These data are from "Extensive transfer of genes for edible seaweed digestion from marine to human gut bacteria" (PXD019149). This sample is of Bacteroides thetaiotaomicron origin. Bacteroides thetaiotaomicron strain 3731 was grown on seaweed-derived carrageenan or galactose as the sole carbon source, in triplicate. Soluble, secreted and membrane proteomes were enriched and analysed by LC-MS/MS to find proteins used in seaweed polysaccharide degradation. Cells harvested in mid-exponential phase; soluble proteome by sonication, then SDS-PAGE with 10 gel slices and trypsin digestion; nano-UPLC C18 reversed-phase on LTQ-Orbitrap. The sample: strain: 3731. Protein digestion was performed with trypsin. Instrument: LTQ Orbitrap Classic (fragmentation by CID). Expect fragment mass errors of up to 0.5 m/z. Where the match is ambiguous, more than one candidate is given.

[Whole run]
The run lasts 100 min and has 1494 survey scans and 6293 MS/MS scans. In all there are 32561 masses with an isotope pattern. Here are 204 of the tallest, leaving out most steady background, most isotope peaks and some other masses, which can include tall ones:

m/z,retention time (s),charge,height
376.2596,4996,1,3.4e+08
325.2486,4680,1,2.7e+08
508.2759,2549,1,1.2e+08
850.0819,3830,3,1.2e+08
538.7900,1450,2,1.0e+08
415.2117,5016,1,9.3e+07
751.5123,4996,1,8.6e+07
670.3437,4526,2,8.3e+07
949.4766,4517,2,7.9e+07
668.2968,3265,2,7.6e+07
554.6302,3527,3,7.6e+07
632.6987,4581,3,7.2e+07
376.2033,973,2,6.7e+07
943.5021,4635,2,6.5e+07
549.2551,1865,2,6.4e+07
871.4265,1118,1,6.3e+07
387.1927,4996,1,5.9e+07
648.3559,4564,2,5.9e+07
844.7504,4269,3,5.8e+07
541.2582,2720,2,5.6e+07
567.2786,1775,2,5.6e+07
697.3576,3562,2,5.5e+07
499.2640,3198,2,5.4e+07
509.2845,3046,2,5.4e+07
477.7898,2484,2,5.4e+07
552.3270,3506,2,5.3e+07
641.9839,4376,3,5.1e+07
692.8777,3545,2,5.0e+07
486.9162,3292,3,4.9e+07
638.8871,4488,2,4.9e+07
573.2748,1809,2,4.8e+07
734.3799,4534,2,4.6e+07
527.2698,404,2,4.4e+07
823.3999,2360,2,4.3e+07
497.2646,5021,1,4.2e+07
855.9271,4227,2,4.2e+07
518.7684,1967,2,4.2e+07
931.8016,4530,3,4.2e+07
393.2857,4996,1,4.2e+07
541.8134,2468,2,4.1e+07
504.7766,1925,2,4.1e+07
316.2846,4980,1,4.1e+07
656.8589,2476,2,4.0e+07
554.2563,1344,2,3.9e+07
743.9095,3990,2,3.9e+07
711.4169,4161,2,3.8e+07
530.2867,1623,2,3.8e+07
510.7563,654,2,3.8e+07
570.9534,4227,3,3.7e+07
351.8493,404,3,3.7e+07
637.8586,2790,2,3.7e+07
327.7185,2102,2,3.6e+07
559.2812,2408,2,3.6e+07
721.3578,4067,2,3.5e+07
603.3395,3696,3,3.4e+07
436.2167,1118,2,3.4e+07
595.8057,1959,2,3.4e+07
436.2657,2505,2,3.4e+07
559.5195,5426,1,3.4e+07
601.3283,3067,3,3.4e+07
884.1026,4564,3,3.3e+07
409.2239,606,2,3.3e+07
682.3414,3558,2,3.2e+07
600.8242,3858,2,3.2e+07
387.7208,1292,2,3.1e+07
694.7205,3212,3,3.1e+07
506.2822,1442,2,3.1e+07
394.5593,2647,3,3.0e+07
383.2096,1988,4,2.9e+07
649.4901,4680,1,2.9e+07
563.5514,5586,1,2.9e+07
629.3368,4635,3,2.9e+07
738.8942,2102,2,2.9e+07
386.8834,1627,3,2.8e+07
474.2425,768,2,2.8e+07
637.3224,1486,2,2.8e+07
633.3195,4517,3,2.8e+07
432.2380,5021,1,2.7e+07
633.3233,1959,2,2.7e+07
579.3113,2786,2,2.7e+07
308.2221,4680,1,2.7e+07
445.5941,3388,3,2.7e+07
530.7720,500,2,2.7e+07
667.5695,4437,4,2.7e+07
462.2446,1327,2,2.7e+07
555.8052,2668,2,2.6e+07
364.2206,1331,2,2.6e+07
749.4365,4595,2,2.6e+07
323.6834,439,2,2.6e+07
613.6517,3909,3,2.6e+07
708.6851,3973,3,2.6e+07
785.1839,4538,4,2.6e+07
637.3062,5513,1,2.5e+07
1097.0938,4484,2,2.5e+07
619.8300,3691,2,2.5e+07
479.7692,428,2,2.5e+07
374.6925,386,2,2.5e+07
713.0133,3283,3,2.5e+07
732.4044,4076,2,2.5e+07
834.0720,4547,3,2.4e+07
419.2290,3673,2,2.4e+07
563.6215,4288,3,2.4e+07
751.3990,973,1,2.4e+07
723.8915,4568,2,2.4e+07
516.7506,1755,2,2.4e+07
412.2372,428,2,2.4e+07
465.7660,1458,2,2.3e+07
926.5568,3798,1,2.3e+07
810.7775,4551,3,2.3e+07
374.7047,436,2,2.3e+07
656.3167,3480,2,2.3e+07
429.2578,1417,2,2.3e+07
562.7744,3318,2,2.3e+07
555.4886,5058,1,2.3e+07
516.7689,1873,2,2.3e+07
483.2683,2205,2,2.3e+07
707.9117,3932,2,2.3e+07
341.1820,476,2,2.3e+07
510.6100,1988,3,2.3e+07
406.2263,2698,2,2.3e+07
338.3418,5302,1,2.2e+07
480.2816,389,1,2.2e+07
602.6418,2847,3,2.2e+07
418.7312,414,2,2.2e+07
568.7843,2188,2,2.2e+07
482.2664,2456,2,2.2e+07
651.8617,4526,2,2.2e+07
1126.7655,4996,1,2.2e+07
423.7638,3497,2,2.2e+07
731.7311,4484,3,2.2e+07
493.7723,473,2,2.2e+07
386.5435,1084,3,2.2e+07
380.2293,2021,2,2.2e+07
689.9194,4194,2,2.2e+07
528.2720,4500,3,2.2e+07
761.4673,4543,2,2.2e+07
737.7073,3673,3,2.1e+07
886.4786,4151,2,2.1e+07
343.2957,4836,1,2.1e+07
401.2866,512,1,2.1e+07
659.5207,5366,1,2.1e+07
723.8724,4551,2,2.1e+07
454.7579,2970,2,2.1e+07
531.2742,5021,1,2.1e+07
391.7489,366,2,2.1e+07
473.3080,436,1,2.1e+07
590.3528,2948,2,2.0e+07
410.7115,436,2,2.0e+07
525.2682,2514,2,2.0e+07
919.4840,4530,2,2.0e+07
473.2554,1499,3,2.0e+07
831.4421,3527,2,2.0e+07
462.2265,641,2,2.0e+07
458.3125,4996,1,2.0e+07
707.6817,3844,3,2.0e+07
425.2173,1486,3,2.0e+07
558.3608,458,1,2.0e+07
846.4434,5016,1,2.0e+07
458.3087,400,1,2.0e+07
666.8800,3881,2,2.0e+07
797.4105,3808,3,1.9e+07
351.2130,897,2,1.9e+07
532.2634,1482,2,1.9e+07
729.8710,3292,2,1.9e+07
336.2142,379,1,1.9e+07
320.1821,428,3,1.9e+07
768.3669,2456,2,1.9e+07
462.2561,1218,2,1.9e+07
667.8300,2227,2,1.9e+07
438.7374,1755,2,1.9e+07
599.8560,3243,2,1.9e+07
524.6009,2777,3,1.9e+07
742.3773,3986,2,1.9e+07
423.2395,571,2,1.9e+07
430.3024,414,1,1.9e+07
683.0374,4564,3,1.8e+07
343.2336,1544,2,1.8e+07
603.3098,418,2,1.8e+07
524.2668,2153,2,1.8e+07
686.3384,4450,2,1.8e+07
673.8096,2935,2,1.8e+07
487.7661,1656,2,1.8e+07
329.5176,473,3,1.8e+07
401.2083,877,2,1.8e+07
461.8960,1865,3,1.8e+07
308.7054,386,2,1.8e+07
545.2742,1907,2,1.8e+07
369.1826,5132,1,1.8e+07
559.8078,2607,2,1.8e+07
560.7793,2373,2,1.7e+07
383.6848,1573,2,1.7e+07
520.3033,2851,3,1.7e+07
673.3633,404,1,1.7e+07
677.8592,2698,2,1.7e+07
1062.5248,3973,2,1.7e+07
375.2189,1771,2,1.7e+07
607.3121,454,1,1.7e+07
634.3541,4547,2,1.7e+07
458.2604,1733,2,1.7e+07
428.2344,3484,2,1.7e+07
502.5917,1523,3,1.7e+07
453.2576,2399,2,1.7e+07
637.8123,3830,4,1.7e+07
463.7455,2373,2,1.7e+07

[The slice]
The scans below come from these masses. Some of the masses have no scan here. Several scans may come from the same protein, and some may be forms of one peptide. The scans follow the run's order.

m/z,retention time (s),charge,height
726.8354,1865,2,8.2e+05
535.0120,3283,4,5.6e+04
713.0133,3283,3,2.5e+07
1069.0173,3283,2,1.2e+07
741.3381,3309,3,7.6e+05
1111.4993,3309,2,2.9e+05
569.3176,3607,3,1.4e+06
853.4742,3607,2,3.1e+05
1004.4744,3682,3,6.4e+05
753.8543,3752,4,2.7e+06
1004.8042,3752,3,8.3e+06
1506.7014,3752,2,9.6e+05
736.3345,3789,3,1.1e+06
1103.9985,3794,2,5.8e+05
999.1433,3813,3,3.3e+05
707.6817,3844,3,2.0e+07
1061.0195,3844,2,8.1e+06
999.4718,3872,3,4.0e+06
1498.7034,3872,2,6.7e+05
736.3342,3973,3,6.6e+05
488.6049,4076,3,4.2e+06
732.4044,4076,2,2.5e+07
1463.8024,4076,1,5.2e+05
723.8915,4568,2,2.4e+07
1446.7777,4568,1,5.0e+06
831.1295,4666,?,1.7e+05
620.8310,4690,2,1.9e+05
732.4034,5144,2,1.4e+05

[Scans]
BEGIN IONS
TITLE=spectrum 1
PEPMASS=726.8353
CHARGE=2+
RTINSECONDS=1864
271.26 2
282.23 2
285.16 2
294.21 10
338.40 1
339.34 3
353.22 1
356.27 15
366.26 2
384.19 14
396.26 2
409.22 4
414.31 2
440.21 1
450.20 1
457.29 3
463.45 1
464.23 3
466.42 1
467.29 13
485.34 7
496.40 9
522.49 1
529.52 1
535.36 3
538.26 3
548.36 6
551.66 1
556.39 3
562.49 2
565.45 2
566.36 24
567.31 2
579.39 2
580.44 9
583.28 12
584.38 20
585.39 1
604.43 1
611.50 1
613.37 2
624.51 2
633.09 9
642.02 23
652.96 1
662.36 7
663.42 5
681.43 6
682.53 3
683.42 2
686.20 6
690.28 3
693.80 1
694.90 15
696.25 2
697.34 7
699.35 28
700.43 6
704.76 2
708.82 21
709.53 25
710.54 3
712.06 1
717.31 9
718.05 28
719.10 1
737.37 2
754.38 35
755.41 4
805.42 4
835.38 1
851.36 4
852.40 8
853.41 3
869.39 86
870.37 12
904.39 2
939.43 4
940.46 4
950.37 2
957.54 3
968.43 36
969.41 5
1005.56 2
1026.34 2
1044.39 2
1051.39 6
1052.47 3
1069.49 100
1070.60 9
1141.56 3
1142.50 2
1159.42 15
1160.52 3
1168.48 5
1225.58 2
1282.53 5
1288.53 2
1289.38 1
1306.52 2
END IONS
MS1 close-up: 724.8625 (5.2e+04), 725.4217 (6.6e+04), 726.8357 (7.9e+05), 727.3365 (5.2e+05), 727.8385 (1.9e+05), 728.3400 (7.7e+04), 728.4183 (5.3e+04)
Top hit: GIGGVTVDGNSSDM[+15.9949]K, 99%
Peaks accounted for: 294.21 (y2), 356.27 (a5), 384.19 (b5), 409.22 (y3), 457.29 (a6), 467.29 (b6-H2O), 485.34 (b6), 496.40 (y4), 535.36 (y10++), 556.39 (a7), 566.36 (b7-H2O), 567.31 (b7-H2O isotope), 583.28 (y5), 584.38 (b7), 585.39 (b7 isotope), 613.37 (y12++), 642.02 (y13++), 681.43 (b8-H2O), 682.53 (b8-H2O isotope), 697.34 (y6), 699.35 (b8), 700.43 (b8 isotope), 718.05 (prec-H2O++), 754.38 (y7), 755.41 (y7 isotope), 851.36 (y8-H2O), 852.40 (b10-H2O or y8-NH3), 869.39 (y8), 939.43 (b11-H2O), 950.37 (y9-H2O), 957.54 (b11), 968.43 (y9), 969.41 (y9 isotope), 1044.39 (b12), 1051.39 (y10-H2O), 1069.49 (y10), 1070.60 (y10 isotope), 1141.56 (b13-H2O), 1159.42 (b13), 1160.52 (b13 isotope), 1168.48 (y11), 1282.53 (y13), 1288.53 (b14-H2O), 1289.38 (b14-H2O isotope), 1306.52 (b14)

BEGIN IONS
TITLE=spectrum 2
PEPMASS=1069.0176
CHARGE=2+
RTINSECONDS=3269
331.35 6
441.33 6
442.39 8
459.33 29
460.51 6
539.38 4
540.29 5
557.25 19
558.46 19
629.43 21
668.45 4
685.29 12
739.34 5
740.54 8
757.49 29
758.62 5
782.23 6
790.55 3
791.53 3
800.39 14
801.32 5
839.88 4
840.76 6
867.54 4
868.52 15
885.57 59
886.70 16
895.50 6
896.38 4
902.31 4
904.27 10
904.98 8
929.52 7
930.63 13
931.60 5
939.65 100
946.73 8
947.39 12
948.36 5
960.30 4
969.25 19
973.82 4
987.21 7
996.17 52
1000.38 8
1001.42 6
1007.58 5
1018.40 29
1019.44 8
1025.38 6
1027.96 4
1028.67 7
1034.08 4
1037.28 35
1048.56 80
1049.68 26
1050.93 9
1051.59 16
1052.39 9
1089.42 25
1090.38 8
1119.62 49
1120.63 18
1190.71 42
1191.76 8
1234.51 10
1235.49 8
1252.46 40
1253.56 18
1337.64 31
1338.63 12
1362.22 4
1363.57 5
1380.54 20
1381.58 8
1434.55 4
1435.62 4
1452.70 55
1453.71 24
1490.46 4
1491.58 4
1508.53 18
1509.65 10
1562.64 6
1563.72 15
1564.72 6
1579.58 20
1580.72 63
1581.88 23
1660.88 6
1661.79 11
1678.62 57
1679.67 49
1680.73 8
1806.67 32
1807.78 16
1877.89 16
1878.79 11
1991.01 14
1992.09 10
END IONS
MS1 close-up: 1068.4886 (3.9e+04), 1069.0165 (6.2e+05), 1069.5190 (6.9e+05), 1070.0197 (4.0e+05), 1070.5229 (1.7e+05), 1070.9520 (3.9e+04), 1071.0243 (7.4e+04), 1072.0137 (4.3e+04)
Top hit: AEEQVQDM[+15.9949]AAYQQAVQALK, 99%
Peaks accounted for: 331.35 (y3), 459.33 (y4), 460.51 (y4 isotope), 557.25 (b5), 558.46 (y5), 629.43 (y6), 685.29 (b6), 739.34 (y7-H2O), 757.49 (y7), 758.62 (y7 isotope), 782.23 (b7-H2O), 800.39 (b7), 801.32 (b7 isotope), 867.54 (y8-H2O), 868.52 (y8-NH3), 885.57 (y8), 886.70 (y8 isotope), 947.39 (b8), 948.36 (b8 isotope), 969.25 (y17++), 1000.38 (b9-H2O), 1018.40 (b9), 1019.44 (b9 isotope), 1048.56 (y9), 1049.68 (y9 isotope), 1089.42 (b10), 1090.38 (b10 isotope), 1119.62 (y10), 1120.63 (y10 isotope), 1190.71 (y11), 1191.76 (y11 isotope), 1234.51 (b11-H2O), 1252.46 (b11), 1253.56 (b11 isotope), 1337.64 (y12), 1338.63 (y12 isotope), 1363.57 (b12-NH3), 1380.54 (b12), 1381.58 (b12 isotope), 1452.70 (y13), 1453.71 (y13 isotope), 1491.58 (b13-NH3), 1508.53 (b13), 1509.65 (b13 isotope), 1562.64 (b14-NH3), 1563.72 (y14-NH3), 1564.72 (y14-NH3 isotope), 1579.58 (b14), 1580.72 (y14), 1581.88 (y14 isotope), 1661.79 (y15-H2O or b15-NH3), 1678.62 (b15), 1679.67 (b15 isotope), 1806.67 (b16), 1807.78 (b16 isotope), 1877.89 (b17), 1878.79 (b17 isotope), 1991.01 (b18), 1992.09 (b18 isotope)

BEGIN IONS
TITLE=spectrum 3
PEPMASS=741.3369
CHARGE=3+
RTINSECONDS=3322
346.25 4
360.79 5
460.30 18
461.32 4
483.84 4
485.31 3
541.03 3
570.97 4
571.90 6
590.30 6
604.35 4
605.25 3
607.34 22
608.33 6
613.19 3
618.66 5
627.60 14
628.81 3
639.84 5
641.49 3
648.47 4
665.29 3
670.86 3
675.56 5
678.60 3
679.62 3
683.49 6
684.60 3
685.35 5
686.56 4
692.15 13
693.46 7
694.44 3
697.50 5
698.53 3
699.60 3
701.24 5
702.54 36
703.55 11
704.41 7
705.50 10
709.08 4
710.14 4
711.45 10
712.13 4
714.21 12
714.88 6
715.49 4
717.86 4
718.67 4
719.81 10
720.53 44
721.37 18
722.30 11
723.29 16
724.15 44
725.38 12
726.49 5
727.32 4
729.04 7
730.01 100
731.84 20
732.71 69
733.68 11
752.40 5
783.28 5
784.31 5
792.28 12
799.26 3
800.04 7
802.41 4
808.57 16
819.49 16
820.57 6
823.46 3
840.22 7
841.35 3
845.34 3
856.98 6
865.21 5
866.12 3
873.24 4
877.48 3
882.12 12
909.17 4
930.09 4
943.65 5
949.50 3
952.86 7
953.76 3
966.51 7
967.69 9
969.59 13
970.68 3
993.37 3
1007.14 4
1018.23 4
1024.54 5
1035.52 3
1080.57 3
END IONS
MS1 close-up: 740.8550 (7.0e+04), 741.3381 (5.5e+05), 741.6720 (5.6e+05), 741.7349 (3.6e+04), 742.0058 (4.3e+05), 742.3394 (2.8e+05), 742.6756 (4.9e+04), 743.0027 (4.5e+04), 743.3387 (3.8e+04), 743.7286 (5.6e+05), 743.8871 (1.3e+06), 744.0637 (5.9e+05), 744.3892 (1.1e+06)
Top hit: NGM[+15.9949]SSFVTSNTNFVLM[+15.9949]NGNR, 99%
Peaks accounted for: 346.25 (y3), 460.30 (y4), 461.32 (y4 isotope), 607.34 (y5), 608.33 (y5 isotope), 692.15 (y12++), 702.54 (b13++), 711.45 (a7), 720.53 (y6), 792.28 (y14++), 808.57 (b15++), 819.49 (y7), 820.57 (y7 isotope), 882.12 (b16++), 966.51 (y8), 967.69 (b18++), 1080.57 (y9)

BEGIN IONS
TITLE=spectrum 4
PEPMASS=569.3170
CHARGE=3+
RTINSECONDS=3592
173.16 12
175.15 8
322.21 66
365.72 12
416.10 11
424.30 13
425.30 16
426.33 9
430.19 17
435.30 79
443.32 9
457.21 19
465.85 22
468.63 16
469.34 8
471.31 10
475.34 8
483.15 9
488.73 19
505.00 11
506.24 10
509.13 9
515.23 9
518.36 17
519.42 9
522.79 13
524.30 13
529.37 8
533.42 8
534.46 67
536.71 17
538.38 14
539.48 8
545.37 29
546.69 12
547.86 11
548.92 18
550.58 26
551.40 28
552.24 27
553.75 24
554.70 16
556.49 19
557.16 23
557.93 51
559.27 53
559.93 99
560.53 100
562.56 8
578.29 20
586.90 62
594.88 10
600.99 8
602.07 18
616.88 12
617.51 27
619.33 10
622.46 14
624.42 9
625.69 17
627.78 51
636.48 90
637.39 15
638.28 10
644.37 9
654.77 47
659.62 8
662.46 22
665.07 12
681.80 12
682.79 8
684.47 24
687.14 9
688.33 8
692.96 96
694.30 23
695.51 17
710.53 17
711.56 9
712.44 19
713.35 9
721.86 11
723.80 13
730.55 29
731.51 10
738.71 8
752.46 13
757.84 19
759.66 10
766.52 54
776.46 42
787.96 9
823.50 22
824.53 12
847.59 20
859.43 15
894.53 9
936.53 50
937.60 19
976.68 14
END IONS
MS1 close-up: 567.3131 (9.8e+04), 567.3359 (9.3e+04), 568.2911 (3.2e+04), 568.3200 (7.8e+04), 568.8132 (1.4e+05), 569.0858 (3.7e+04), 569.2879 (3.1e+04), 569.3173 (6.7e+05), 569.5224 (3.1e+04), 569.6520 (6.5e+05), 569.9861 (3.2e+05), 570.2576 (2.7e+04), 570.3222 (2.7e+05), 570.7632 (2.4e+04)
Top hit: NKQFVLEANQVIFR, 99%
Peaks accounted for: 175.15 (y1), 322.21 (y2), 424.30 (y7++), 435.30 (y3), 465.85 (b8++), 518.36 (b4), 534.46 (y4), 545.37 (y9++), 586.90 (b10++), 594.88 (y10++), 636.48 (b11++), 659.62 (y11-H2O++), 662.46 (y5), 692.96 (b12++), 712.44 (b6-H2O), 713.35 (b6-H2O isotope), 730.55 (b6), 731.51 (b6 isotope), 766.52 (b13++), 776.46 (y6), 847.59 (y7), 976.68 (y8)

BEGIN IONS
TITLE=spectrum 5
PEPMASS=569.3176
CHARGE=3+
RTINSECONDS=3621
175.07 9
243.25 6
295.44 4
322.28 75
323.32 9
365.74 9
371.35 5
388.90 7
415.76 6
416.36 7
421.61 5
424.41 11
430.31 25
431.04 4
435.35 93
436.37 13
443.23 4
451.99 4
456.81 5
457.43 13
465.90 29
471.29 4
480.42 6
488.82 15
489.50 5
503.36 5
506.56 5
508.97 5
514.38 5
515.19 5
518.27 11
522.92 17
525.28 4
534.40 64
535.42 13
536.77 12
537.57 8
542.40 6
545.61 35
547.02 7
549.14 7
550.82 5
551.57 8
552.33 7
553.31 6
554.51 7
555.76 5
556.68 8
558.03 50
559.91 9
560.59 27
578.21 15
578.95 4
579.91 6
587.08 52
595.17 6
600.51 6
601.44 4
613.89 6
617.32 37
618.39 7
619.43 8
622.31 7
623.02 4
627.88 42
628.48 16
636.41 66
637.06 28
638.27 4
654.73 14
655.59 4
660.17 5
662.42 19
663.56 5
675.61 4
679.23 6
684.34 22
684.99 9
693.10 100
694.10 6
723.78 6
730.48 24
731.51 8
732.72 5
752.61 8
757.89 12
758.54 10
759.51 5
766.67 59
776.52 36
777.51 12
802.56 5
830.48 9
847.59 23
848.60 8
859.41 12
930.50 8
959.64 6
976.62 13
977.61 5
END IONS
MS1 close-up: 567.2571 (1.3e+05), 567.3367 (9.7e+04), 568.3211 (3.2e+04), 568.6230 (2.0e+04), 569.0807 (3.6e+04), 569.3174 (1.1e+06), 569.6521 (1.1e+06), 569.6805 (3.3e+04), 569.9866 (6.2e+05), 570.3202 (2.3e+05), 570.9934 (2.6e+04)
The same precursor as scan 4 and at about the same time. Recurring here: that scan's y3, y4, y5, y6, y7, y7++, y8 and y9++.
Top hit: NKQFVLEANQVIFR, 99%
Peaks accounted for: 175.07 (y1), 243.25 (b2), 322.28 (y2), 365.74 (b6++), 371.35 (b3), 424.41 (y7++), 430.31 (b7++), 435.35 (y3), 436.37 (y3 isotope), 465.90 (b8++), 488.82 (y8++), 518.27 (b4), 522.92 (b9++), 534.40 (y4), 535.42 (y4 isotope), 545.61 (y9++), 587.08 (b10++), 617.32 (b5), 618.39 (b5 isotope), 636.41 (b11++), 662.42 (y5), 663.56 (y5 isotope), 693.10 (b12++), 730.48 (b6), 731.51 (b6 isotope), 758.54 (y6-H2O), 766.67 (b13++), 776.52 (y6), 777.51 (y6 isotope), 830.48 (y7-NH3), 847.59 (y7), 848.60 (y7 isotope), 859.41 (b7), 930.50 (b8), 976.62 (y8), 977.61 (y8 isotope)

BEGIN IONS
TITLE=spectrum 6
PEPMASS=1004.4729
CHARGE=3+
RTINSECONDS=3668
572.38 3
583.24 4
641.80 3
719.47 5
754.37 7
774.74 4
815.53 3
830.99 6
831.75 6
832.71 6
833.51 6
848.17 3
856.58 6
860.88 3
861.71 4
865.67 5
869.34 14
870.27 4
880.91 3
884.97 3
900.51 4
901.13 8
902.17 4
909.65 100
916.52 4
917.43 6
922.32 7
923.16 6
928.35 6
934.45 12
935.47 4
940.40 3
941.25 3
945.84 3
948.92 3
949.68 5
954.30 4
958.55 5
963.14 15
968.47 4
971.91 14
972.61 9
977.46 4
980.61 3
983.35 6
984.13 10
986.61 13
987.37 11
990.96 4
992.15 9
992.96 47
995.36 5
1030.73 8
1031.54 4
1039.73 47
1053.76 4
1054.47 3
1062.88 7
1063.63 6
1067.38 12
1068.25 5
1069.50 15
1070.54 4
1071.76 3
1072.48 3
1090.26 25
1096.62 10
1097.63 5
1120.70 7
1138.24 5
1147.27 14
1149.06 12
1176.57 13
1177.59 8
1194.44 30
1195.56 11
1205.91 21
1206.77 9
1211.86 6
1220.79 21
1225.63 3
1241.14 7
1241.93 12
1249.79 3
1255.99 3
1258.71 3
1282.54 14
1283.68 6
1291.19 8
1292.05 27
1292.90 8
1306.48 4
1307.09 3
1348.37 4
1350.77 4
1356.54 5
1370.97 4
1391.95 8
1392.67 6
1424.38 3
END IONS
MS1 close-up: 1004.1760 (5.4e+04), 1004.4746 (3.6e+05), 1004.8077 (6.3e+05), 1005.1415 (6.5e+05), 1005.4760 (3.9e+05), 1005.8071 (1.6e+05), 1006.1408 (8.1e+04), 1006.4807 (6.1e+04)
Compared with scan 1, the neutral mass is about 1558.74 Da heavier. Shared peaks include scan 1's y5, y7, y8, y9, y10 and y13.
Top hit: ATVQTAFNTPYPGPNGIGGVTVDGNSSDM[+15.9949]K, 99%
Peaks accounted for: 572.38 (b6), 583.24 (y5), 754.37 (y7), 833.51 (b8), 860.88 (y18++), 869.34 (y8), 870.27 (y8 isotope), 909.65 (y19++), 917.43 (b9-NH3), 934.45 (b9), 935.47 (b9 isotope), 963.14 (b20-H2O++), 968.47 (y9), 971.91 (b20++), 990.96 (y20++), 1039.73 (y21++), 1069.50 (y10), 1070.54 (y10 isotope), 1090.26 (y22++), 1147.27 (y23++), 1149.06 (b24-H2O++), 1176.57 (b11-H2O), 1194.44 (b11), 1195.56 (b11 isotope), 1220.79 (y24++), 1225.63 (y12), 1282.54 (y13), 1283.68 (y13 isotope)

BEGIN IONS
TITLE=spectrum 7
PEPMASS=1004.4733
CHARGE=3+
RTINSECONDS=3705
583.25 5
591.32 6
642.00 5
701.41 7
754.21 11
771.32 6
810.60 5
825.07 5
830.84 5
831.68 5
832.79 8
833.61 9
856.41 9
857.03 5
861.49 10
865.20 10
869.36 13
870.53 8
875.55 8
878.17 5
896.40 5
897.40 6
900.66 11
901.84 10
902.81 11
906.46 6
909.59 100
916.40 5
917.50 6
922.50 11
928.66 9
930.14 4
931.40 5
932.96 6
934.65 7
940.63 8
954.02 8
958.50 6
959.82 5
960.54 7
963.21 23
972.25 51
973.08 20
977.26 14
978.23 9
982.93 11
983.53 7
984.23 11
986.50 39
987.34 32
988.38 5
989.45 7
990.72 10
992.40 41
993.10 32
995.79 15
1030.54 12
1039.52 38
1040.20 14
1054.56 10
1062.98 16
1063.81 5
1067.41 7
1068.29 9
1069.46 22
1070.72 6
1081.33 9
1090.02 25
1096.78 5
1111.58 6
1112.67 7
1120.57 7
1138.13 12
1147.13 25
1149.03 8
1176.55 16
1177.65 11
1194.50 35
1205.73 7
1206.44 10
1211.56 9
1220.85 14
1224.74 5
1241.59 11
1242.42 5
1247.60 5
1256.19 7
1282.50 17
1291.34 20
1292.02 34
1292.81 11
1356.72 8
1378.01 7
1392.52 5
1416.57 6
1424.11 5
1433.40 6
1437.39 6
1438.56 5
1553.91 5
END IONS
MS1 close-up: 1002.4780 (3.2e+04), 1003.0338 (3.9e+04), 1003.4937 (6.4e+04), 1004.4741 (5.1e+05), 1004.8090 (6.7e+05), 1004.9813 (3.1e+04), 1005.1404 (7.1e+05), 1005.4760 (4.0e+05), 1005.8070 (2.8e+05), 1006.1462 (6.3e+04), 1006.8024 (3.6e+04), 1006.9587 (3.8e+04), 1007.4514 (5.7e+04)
The same precursor as scan 6. Shared peaks include scan 6's y8, y10, y13, y19++, y21++, y22++, y23++ and y24++.
Top hit: ATVQTAFNTPYPGPNGIGGVTVDGNSSDM[+15.9949]K, 90%
Peaks accounted for: 583.25 (y5), 701.41 (b7-H2O), 754.21 (y7), 856.41 (b17-H2O++), 869.36 (y8), 870.53 (y8 isotope), 909.59 (y19++), 916.40 (b9-H2O), 917.50 (b9-NH3), 922.50 (b19++), 963.21 (b20-H2O++), 972.25 (b20++), 1039.52 (y21++), 1062.98 (b22-H2O++), 1069.46 (y10), 1090.02 (y22++), 1138.13 (y23-H2O++), 1147.13 (y23++), 1149.03 (b24-H2O++), 1176.55 (b11-H2O), 1177.65 (b11-H2O isotope), 1194.50 (b11), 1220.85 (y24++), 1256.19 (y25++), 1282.50 (y13)

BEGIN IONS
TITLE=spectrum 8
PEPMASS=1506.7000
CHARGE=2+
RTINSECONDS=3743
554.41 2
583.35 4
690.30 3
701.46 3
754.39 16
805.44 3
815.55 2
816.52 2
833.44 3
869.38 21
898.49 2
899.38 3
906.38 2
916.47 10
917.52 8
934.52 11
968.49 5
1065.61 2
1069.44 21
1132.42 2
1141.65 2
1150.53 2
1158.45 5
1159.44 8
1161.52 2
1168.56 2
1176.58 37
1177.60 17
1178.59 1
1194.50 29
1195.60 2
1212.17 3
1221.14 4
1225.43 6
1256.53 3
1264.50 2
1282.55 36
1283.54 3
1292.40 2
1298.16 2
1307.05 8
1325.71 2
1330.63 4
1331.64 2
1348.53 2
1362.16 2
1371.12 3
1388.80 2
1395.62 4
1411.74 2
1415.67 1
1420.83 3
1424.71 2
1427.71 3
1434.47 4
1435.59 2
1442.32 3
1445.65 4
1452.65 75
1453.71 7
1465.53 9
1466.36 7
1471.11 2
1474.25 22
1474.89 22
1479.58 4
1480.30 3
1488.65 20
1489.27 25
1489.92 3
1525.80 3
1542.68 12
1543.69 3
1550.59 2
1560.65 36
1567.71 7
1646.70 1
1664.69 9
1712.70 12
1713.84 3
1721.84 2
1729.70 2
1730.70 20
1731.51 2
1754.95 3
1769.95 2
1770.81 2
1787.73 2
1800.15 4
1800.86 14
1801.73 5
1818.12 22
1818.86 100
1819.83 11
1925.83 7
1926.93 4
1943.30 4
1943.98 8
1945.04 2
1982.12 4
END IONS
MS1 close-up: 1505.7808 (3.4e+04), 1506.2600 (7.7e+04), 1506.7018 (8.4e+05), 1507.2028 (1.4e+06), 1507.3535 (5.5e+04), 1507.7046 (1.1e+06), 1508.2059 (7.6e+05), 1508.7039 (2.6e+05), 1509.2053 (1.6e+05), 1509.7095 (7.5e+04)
Relative to scan 7, this peptide measures about 0.99 Da heavier. Shared peaks include that scan's b11, y5, y7, y8, y10, y13, y24++ and y25++.
Top hit: ATVQTAFNTPYPGPN[+0.9840]GIGGVTVDGNSSDM[+15.9949]K, 99%
Peaks accounted for: 583.35 (y5), 701.46 (b7-H2O), 754.39 (y7), 805.44 (a8), 815.55 (b8-H2O), 833.44 (b8), 869.38 (y8), 916.47 (b9-H2O), 934.52 (b9), 968.49 (y9), 1069.44 (y10), 1168.56 (y11), 1176.58 (b11-H2O), 1194.50 (b11), 1195.60 (b11 isotope), 1221.14 (y24++), 1225.43 (y12), 1256.53 (y25++), 1264.50 (y13-H2O), 1282.55 (y13), 1283.54 (y13 isotope), 1307.05 (y26++), 1330.63 (b13-H2O), 1348.53 (b13), 1371.12 (y27++), 1395.62 (y14), 1420.83 (y28++), 1427.71 (b14-H2O), 1445.65 (b14), 1452.65 (y15), 1453.71 (y15 isotope), 1542.68 (b15-H2O), 1560.65 (b15), 1567.71 (y16), 1664.69 (y17), 1712.70 (b17-H2O), 1721.84 (y18), 1730.70 (b17), 1731.51 (b17 isotope), 1769.95 (b18-H2O), 1787.73 (b18), 1800.86 (y19-H2O), 1818.86 (y19), 1819.83 (y19 isotope), 1925.83 (b20-H2O), 1943.98 (b20), 1945.04 (b20 isotope)

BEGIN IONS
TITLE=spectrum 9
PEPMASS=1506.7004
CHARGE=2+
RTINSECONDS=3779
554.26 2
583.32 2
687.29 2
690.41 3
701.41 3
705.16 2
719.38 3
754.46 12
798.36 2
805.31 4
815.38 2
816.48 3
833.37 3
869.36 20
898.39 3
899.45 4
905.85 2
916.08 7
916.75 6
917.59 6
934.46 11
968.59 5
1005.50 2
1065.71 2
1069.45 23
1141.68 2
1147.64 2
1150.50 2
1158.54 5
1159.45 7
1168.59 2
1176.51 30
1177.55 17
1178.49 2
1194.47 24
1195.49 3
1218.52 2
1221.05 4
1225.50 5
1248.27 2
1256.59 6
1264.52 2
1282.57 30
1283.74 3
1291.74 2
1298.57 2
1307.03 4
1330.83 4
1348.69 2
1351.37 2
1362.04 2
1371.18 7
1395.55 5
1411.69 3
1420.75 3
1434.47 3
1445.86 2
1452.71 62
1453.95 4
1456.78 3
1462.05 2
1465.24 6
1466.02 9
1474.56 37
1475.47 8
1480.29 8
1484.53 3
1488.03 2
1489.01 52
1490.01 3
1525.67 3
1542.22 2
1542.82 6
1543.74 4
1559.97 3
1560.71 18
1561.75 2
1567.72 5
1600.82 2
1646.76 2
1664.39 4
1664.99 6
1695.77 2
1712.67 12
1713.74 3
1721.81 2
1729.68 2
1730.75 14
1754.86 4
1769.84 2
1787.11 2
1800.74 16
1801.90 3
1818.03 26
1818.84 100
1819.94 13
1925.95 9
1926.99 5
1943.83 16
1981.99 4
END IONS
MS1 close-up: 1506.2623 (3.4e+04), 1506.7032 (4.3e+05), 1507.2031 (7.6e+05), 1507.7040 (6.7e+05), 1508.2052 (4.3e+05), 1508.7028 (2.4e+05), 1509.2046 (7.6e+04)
The same precursor as scan 8. Recurring here: scan 8's y15, y16, y18, y19, y24++, y25++, y27++ and y28++.
Top hit: ATVQTAFNTPYPGPN[+0.9840]GIGGVTVDGNSSDM[+15.9949]K, 99%
Peaks accounted for: 554.26 (b6-H2O), 583.32 (y5), 701.41 (b7-H2O), 719.38 (b7), 754.46 (y7), 815.38 (b8-H2O), 816.48 (b8-NH3), 833.37 (b8), 869.36 (y8), 917.59 (b9-NH3), 934.46 (b9), 1069.45 (y10), 1150.50 (y11-H2O), 1168.59 (y11), 1176.51 (b11-H2O), 1194.47 (b11), 1195.49 (b11 isotope), 1221.05 (y24++), 1225.50 (y12), 1256.59 (y25++), 1264.52 (y13-H2O), 1282.57 (y13), 1283.74 (y13 isotope), 1291.74 (b12), 1348.69 (b13), 1371.18 (y27++), 1395.55 (y14), 1420.75 (y28++), 1452.71 (y15), 1542.82 (b15-H2O), 1560.71 (b15), 1561.75 (b15 isotope), 1567.72 (y16), 1646.76 (y17-H2O), 1721.81 (y18), 1730.75 (b17), 1769.84 (b18-H2O), 1800.74 (y19-H2O), 1801.90 (y19-H2O isotope), 1818.84 (y19), 1819.94 (y19 isotope), 1925.95 (b20-H2O), 1943.83 (b20), 1981.99 (y20)

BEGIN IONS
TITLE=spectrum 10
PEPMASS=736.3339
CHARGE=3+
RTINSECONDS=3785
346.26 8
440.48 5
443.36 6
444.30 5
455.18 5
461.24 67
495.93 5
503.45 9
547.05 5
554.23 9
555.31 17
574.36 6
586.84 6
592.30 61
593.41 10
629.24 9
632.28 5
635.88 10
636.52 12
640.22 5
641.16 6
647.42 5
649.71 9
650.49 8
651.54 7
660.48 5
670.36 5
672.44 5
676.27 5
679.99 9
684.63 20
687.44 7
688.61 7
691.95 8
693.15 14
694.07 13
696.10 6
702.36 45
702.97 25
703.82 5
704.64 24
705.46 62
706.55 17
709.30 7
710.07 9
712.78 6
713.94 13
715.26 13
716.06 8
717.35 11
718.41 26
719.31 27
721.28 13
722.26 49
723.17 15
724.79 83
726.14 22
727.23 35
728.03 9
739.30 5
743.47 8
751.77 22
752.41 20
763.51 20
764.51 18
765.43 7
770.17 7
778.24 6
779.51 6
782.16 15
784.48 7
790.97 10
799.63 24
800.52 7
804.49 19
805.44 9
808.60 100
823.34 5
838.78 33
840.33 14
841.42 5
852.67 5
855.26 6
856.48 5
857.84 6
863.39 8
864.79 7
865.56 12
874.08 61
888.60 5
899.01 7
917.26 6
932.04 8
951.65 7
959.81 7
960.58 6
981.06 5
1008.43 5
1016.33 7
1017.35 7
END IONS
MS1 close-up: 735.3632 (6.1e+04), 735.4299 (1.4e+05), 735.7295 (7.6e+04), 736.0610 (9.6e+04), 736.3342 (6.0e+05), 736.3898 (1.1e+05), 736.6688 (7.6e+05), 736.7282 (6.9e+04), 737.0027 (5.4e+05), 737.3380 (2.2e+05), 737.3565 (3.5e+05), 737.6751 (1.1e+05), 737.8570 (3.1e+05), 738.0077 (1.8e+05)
Relative to scan 3, this peptide measures about 15.01 Da lighter. Recurring here: scan 3's b13++, b15++ and y3. Shifted by that mass, divided by the ion's charge: that scan's y5 to 592.30, y6 to 705.46, y7 to 804.49, y12++ to 684.63.
Top hit: NGM[+15.9949]SSFVTSNTNFVLMN[+0.9840]GNR, 90%; else NGM[+15.9949]SSFVTSNTNFVLMNGN[+0.9840]R, 5%
Peaks accounted for (top candidate): 346.26 (y3), 461.24 (y4), 592.30 (y5), 593.41 (y5 isotope), 640.22 (b6), 684.63 (y12++), 702.36 (b13++), 705.46 (y6), 706.55 (y6 isotope), 721.28 (b7-H2O), 722.26 (b7-NH3), 723.17 (b7-NH3 isotope), 739.30 (b7), 799.63 (b15-H2O++), 804.49 (y7), 805.44 (y7 isotope), 808.60 (b15++), 840.33 (b8), 841.42 (b8 isotope), 874.08 (b16++)

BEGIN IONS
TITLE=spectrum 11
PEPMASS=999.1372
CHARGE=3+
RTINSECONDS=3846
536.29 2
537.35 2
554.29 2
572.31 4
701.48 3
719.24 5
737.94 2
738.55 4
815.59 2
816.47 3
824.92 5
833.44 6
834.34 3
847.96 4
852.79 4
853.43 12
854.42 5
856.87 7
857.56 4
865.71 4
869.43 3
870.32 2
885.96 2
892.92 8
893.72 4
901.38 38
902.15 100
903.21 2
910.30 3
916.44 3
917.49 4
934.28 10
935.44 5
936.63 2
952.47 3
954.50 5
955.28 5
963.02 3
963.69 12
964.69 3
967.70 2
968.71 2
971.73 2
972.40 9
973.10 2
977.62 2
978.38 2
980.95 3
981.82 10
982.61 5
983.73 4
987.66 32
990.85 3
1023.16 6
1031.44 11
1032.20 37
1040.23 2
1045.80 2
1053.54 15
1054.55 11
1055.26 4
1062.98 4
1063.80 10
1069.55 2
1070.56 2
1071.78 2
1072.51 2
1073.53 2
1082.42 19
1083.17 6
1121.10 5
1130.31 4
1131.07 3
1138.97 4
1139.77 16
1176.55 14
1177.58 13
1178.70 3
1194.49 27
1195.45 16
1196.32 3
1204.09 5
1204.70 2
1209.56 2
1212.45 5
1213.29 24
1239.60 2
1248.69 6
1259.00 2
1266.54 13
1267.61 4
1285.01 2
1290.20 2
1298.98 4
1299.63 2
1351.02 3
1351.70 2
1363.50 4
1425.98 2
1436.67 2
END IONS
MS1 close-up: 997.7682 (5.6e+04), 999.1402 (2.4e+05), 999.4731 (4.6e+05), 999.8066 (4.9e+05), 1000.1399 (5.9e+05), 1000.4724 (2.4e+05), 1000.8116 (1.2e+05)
Against scan 6, this peptide measures about 16.01 Da lighter. Recurring here: scan 6's b6, b8, b11 and b20++. Shifted by that mass: that scan's y8 to 853.43, y9 to 952.47, y10 to 1053.54, y12 to 1209.56, y13 to 1266.54.
Top hit: ATVQTAFNTPYPGPNGIGGVTVDGNSSDMK, 99%
Peaks accounted for: 554.29 (b6-H2O), 572.31 (b6), 719.24 (b7), 833.44 (b8), 834.34 (b8 isotope), 853.43 (y8), 854.42 (y8 isotope), 892.92 (y19-NH3++ or y19-H2O++), 901.38 (y19++), 916.44 (b9-H2O), 934.28 (b9 or y9-H2O), 952.47 (y9), 972.40 (b20++), 1031.44 (b10 or y21++), 1053.54 (y10), 1054.55 (y10 isotope), 1082.42 (y22++), 1138.97 (y23++), 1176.55 (b11-H2O), 1194.49 (b11), 1195.45 (b11 isotope), 1209.56 (y12), 1266.54 (y13), 1267.61 (y13 isotope), 1436.67 (y15)

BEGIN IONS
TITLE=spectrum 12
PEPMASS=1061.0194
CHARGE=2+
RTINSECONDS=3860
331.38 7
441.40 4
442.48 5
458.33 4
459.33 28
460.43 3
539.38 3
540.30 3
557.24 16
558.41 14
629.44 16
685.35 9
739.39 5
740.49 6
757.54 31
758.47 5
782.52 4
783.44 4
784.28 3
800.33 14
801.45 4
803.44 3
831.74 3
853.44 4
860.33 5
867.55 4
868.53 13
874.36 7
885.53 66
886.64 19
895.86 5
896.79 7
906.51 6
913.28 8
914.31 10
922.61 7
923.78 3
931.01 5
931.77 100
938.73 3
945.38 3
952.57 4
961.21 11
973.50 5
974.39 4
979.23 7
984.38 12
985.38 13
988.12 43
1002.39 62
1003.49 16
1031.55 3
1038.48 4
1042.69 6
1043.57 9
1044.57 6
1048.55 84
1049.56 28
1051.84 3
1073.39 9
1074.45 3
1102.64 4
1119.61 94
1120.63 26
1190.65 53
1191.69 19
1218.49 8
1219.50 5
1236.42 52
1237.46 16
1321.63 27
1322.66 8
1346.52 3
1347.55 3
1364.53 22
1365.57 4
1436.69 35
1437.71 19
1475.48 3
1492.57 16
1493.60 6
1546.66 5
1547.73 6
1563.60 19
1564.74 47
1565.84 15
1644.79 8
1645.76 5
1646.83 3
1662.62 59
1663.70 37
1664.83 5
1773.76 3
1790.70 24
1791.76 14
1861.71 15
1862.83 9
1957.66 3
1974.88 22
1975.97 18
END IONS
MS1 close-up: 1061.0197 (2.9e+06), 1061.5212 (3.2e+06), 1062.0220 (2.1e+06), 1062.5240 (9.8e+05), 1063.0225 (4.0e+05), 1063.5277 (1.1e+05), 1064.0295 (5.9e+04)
Compared with scan 2, this peptide measures about 16.00 Da lighter. The peaks in common include that scan's b7, y4, y6, y7, y8, y9, y10 and y11. Shifted by that mass: scan 2's b9 to 1002.39, b10 to 1073.39, b11 to 1236.42, b12 to 1364.53, b13 to 1492.57.
Top hit: AEEQVQDMAAYQQAVQALK, 99%
Peaks accounted for: 459.33 (y4), 460.43 (y4 isotope), 557.24 (b5), 629.44 (y6), 685.35 (b6), 739.39 (y7-H2O), 740.49 (y7-NH3), 757.54 (y7), 758.47 (y7 isotope), 800.33 (b7), 801.45 (b7 isotope), 867.55 (y8-H2O), 868.53 (y8-NH3), 885.53 (y8), 886.64 (y8 isotope), 913.28 (b8-H2O), 914.31 (b8-NH3), 961.21 (y17++), 984.38 (b9-H2O), 985.38 (b9-NH3), 1002.39 (b9), 1003.49 (b9 isotope), 1031.55 (y9-NH3), 1048.55 (y9), 1049.56 (y9 isotope), 1073.39 (b10), 1074.45 (b10 isotope), 1102.64 (y10-NH3), 1119.61 (y10), 1120.63 (y10 isotope), 1190.65 (y11), 1191.69 (y11 isotope), 1218.49 (b11-H2O), 1236.42 (b11), 1237.46 (b11 isotope), 1321.63 (y12), 1322.66 (y12 isotope), 1346.52 (b12-H2O), 1347.55 (b12-NH3), 1364.53 (b12), 1365.57 (b12 isotope), 1436.69 (y13), 1437.71 (y13 isotope), 1475.48 (b13-NH3), 1492.57 (b13), 1493.60 (b13 isotope), 1547.73 (y14-NH3), 1563.60 (b14), 1564.74 (y14), 1565.84 (y14 isotope), 1644.79 (b15-H2O), 1662.62 (b15), 1773.76 (b16-NH3), 1790.70 (b16), 1791.76 (b16 isotope), 1861.71 (b17), 1862.83 (b17 isotope), 1974.88 (b18), 1975.97 (b18 isotope)

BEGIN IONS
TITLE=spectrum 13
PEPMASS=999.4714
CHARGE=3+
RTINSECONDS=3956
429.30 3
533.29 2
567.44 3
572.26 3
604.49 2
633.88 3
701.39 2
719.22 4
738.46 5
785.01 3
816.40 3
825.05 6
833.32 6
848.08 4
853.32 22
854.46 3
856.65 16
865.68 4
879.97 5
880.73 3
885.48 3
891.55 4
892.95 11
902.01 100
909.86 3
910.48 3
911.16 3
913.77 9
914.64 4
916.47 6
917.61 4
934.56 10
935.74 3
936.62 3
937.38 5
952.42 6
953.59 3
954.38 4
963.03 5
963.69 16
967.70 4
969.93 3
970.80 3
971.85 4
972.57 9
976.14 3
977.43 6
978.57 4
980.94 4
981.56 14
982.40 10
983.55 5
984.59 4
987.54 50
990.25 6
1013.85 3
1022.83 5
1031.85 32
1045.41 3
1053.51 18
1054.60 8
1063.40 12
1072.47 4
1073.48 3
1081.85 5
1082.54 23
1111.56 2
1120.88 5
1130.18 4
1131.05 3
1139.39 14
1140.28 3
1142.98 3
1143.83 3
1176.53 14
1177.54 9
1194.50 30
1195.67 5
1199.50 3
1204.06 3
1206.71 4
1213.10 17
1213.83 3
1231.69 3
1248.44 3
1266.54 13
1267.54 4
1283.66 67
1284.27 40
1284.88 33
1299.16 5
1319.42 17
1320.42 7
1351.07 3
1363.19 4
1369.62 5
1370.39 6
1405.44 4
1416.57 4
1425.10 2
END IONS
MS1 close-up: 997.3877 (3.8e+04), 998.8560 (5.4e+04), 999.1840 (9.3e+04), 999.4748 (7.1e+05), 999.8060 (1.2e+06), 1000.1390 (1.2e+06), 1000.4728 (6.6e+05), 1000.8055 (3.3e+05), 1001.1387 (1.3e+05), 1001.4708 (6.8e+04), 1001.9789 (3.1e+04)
Compared with scan 11, this peptide measures about 1.00 Da heavier. Shared peaks include that scan's b11, b20++, y8, y9, y10, y13, y22++ and y23++.
Top hit: ATVQTAFNTPYPGPN[+0.9840]GIGGVTVDGNSSDMK, 90%
Peaks accounted for: 572.26 (b6), 738.46 (y7), 833.32 (b8), 853.32 (y8), 854.46 (y8 isotope), 892.95 (y19-H2O++), 902.01 (y19++), 934.56 (b9), 935.74 (b9 isotope), 952.42 (y9), 953.59 (y9 isotope), 963.69 (b20-H2O++), 972.57 (b20++), 1031.85 (y21++), 1053.51 (y10), 1054.60 (y10 isotope), 1063.40 (b22-H2O++), 1082.54 (y22++), 1139.39 (y23++), 1176.53 (b11-H2O), 1177.54 (b11-H2O isotope), 1194.50 (b11), 1195.67 (b11 isotope), 1213.10 (y24++), 1266.54 (y13), 1267.54 (y13 isotope)

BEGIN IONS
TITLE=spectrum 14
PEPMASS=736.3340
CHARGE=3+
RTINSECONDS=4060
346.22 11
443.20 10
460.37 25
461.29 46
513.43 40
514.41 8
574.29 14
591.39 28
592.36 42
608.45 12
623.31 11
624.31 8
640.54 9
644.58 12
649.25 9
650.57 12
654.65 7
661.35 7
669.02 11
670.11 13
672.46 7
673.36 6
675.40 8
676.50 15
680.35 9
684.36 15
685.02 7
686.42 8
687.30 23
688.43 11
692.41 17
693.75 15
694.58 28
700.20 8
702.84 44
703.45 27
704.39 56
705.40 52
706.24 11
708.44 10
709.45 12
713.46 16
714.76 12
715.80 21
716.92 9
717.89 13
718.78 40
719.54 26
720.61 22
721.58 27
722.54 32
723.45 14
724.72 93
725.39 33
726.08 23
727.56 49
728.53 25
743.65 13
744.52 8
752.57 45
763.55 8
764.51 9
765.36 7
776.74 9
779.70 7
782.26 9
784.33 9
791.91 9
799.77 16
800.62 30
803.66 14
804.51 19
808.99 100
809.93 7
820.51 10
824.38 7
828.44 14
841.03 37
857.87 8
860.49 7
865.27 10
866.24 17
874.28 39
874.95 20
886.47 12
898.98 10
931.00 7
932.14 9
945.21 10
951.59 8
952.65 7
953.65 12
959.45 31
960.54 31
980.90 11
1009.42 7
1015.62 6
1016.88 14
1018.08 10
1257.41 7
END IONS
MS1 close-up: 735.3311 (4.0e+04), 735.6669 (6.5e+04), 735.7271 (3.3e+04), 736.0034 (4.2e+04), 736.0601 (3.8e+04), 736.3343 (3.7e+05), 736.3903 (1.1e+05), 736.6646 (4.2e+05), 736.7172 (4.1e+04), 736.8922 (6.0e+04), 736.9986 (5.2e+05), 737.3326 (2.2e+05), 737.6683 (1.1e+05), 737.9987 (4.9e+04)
Top hit: N[+0.9840]GM[+15.9949]SSFVTSNTNFVLMNGNR, 30%; else NGM[+15.9949]SSFVTSN[+0.9840]TNFVLMNGNR, 30%; else NGM[+15.9949]SSFVTSNTN[+0.9840]FVLMNGNR, 20%
Peaks accounted for (top candidate): 346.22 (y3), 460.37 (y4), 591.39 (y5), 623.31 (b6-H2O), 640.54 (y11++), 686.42 (y6-H2O), 702.84 (b13++), 704.39 (y6), 752.57 (b14++), 784.33 (y14++), 803.66 (y7), 808.99 (b15++), 824.38 (b8-NH3), 857.87 (y15++), 874.28 (b16++), 1257.41 (b12)

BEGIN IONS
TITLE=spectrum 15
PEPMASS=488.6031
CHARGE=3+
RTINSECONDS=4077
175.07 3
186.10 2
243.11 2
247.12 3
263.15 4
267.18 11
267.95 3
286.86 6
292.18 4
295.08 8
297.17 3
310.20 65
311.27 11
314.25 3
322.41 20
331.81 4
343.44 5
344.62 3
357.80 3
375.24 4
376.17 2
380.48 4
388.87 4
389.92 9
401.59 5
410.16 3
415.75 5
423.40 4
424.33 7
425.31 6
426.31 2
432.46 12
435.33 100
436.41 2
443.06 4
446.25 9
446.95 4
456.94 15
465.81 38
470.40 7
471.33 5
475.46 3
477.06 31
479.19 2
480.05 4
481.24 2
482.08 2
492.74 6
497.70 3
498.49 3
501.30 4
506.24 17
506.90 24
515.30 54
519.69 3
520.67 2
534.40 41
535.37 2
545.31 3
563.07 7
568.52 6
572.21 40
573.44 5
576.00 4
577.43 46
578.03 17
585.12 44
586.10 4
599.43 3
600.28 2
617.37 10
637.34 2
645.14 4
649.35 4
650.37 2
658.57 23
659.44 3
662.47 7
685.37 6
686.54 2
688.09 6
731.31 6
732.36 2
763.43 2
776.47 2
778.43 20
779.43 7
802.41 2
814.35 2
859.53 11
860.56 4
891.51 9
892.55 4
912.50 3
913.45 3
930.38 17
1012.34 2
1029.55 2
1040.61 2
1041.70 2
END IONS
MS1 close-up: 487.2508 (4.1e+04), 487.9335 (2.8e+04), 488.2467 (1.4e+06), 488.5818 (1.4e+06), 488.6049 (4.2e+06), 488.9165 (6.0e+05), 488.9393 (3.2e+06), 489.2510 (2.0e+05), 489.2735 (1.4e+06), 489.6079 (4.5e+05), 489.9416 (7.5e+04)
Compared with scan 4, this peptide measures about 242.14 Da lighter. Shared peaks include that scan's y1, y2, y3, y4, y5, y6, y7++ and y9++. Shifted by that mass, divided by the ion's charge: that scan's b10++ to 465.81 (b8++ here), b11++ to 515.30 (b9++ here), b12++ to 572.21 (b10++ here).
Top hit: QFVLEANQVIFR, 99%
Peaks accounted for: 175.07 (y1), 322.41 (y2), 375.24 (b3), 388.87 (y6++), 424.33 (y7++), 435.33 (y3), 436.41 (y3 isotope), 456.94 (b8-H2O++), 465.81 (b8++), 506.24 (b9-H2O++), 515.30 (b9++), 534.40 (y4), 535.37 (y4 isotope), 545.31 (y9++), 572.21 (b10++), 617.37 (b5), 662.47 (y5), 776.47 (y6), 802.41 (b7), 930.38 (b8), 1029.55 (b9)

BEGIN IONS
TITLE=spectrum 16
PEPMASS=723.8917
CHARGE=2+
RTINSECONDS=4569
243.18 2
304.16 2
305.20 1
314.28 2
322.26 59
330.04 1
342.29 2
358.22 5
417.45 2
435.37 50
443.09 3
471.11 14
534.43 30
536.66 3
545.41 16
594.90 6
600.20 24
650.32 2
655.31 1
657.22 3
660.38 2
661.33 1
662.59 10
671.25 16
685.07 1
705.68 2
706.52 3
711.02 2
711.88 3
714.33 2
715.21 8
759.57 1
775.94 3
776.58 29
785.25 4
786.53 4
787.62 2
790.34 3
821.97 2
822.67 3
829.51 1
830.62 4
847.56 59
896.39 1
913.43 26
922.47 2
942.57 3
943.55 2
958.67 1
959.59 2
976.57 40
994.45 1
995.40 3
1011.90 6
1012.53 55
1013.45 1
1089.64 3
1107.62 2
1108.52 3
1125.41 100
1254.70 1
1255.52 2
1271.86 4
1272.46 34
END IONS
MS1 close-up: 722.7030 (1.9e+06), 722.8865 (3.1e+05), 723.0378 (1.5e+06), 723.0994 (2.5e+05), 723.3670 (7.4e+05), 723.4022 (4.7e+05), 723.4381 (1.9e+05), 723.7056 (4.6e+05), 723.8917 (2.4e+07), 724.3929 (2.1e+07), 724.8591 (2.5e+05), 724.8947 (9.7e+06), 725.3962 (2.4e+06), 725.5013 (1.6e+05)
Compared with scan 15, this peptide measures about 17.02 Da lighter. The peaks in common include scan 15's y2, y3, y4, y5, y6 and y9++. Moved by the same mass: that scan's b3 to 358.22, b5 to 600.20, b7 to 785.25, b8 to 913.43, b9 to 1012.53.
Top hit: [-17.0265]-QFVLEANQVIFR, 99%
Peaks accounted for: 322.26 (y2), 358.22 (b3), 435.37 (y3), 471.11 (b4), 534.43 (y4), 545.41 (y9++), 594.90 (y10++), 600.20 (b5), 662.59 (y5), 671.25 (b6), 715.21 (prec-H2O++), 776.58 (y6), 785.25 (b7), 830.62 (y7-NH3), 847.56 (y7), 913.43 (b8), 959.59 (y8-NH3), 976.57 (y8), 995.40 (b9-NH3), 1012.53 (b9), 1013.45 (b9 isotope), 1089.64 (y9), 1108.52 (b10-NH3), 1125.41 (b10), 1272.46 (b11)

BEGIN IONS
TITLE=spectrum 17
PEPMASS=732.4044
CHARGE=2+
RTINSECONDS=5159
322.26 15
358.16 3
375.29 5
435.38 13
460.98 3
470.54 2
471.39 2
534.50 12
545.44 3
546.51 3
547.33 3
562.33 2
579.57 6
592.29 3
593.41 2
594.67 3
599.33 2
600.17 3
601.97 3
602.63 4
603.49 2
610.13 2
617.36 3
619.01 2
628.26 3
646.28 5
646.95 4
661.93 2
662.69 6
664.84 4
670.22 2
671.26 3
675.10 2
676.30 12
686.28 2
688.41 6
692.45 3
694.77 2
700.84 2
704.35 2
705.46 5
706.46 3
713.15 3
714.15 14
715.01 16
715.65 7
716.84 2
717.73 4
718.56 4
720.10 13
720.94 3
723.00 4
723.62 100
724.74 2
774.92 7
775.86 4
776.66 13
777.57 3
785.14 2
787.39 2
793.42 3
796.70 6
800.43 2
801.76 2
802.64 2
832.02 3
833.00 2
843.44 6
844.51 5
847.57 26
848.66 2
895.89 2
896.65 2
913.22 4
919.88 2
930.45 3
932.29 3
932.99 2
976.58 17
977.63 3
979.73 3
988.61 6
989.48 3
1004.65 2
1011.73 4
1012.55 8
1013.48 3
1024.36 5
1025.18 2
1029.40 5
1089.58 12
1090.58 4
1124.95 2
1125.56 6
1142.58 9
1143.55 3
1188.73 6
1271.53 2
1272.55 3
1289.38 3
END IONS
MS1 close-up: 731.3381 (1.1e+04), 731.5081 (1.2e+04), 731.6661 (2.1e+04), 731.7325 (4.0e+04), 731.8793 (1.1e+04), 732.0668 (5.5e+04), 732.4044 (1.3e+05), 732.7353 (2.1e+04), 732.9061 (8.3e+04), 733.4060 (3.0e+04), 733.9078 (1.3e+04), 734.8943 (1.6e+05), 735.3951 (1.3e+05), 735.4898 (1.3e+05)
The same neutral mass as scan 15, in a different charge state, but 18 min later. The peaks in common include that scan's b3, b5, b8, y2, y3, y4 and y6.
Top hit: QFVLEANQVIFR, 99%
Peaks accounted for: 322.26 (y2), 358.16 (b3-NH3), 375.29 (b3), 435.38 (y3), 534.50 (y4), 617.36 (b5), 688.41 (b6), 723.62 (prec-H2O++), 776.66 (y6), 777.57 (y6 isotope), 847.57 (y7), 848.66 (y7 isotope), 930.45 (b8), 976.58 (y8), 977.63 (y8 isotope), 1012.55 (b9-NH3), 1013.48 (b9-NH3 isotope), 1089.58 (y9), 1090.58 (y9 isotope), 1125.56 (b10-NH3), 1142.58 (b10), 1143.55 (b10 isotope), 1188.73 (y10)

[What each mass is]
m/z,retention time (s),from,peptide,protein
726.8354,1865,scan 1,GIGGVTVDGNSSDM[+15.9949]K,DUF4251 domain-containing protein (A0A0P0FC02)
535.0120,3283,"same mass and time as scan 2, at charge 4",AEEQVQDM[+15.9949]AAYQQAVQALK,DUF4251 domain-containing protein (A0A0P0FC02)
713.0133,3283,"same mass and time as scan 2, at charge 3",AEEQVQDM[+15.9949]AAYQQAVQALK,DUF4251 domain-containing protein (A0A0P0FC02)
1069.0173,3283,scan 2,AEEQVQDM[+15.9949]AAYQQAVQALK,DUF4251 domain-containing protein (A0A0P0FC02)
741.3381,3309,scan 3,NGM[+15.9949]SSFVTSNTNFVLM[+15.9949]NGNR,DUF4251 domain-containing protein (A0A0P0FC02)
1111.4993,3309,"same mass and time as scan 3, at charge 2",NGM[+15.9949]SSFVTSNTNFVLM[+15.9949]NGNR,DUF4251 domain-containing protein (A0A0P0FC02)
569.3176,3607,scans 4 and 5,NKQFVLEANQVIFR,DUF4251 domain-containing protein (A0A0P0FC02)
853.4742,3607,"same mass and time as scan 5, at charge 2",NKQFVLEANQVIFR,DUF4251 domain-containing protein (A0A0P0FC02)
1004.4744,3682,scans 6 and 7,ATVQTAFNTPYPGPNGIGGVTVDGNSSDM[+15.9949]K,DUF4251 domain-containing protein (A0A0P0FC02)
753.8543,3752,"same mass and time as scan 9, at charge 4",ATVQTAFNTPYPGPN[+0.9840]GIGGVTVDGNSSDM[+15.9949]K,DUF4251 domain-containing protein (A0A0P0FC02)
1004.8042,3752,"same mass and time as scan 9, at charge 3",ATVQTAFNTPYPGPN[+0.9840]GIGGVTVDGNSSDM[+15.9949]K,DUF4251 domain-containing protein (A0A0P0FC02)
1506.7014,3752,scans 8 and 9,ATVQTAFNTPYPGPN[+0.9840]GIGGVTVDGNSSDM[+15.9949]K,DUF4251 domain-containing protein (A0A0P0FC02)
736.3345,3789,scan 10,NGM[+15.9949]SSFVTSNTNFVLMN[+0.9840]GNR (site uncertain),DUF4251 domain-containing protein (A0A0P0FC02)
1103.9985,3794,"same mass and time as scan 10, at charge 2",NGM[+15.9949]SSFVTSNTNFVLMN[+0.9840]GNR (site uncertain),DUF4251 domain-containing protein (A0A0P0FC02)
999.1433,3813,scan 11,ATVQTAFNTPYPGPNGIGGVTVDGNSSDMK,DUF4251 domain-containing protein (A0A0P0FC02)
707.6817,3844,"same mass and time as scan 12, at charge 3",AEEQVQDMAAYQQAVQALK,DUF4251 domain-containing protein (A0A0P0FC02)
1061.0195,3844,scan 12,AEEQVQDMAAYQQAVQALK,DUF4251 domain-containing protein (A0A0P0FC02)
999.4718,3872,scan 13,ATVQTAFNTPYPGPN[+0.9840]GIGGVTVDGNSSDMK,DUF4251 domain-containing protein (A0A0P0FC02)
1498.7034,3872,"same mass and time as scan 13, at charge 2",ATVQTAFNTPYPGPN[+0.9840]GIGGVTVDGNSSDMK,DUF4251 domain-containing protein (A0A0P0FC02)
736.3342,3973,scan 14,N[+0.9840]GM[+15.9949]SSFVTSNTNFVLMNGNR (only a guess),"DUF4251 domain-containing protein (A0A0P0FC02), if the peptide is right"
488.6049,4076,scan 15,QFVLEANQVIFR,DUF4251 domain-containing protein (A0A0P0FC02)
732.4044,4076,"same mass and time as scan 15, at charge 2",QFVLEANQVIFR,DUF4251 domain-containing protein (A0A0P0FC02)
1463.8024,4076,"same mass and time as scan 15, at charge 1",QFVLEANQVIFR,DUF4251 domain-containing protein (A0A0P0FC02)
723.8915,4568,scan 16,[-17.0265]-QFVLEANQVIFR,DUF4251 domain-containing protein (A0A0P0FC02)
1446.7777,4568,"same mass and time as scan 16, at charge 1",[-17.0265]-QFVLEANQVIFR,DUF4251 domain-containing protein (A0A0P0FC02)
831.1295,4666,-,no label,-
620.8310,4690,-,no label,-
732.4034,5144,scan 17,QFVLEANQVIFR,DUF4251 domain-containing protein (A0A0P0FC02)

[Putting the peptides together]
- Scans 1, 2, 3, 4, 5, 6, 7, 8, 9, 10, 11, 12, 13, 15, 16 and 17: 6 peptides of DUF4251 domain-containing protein (BatF92_14120, A0A0P0FC02). These scans cover residues 46-128 of its 196 residues. Scan 14 may belong here too.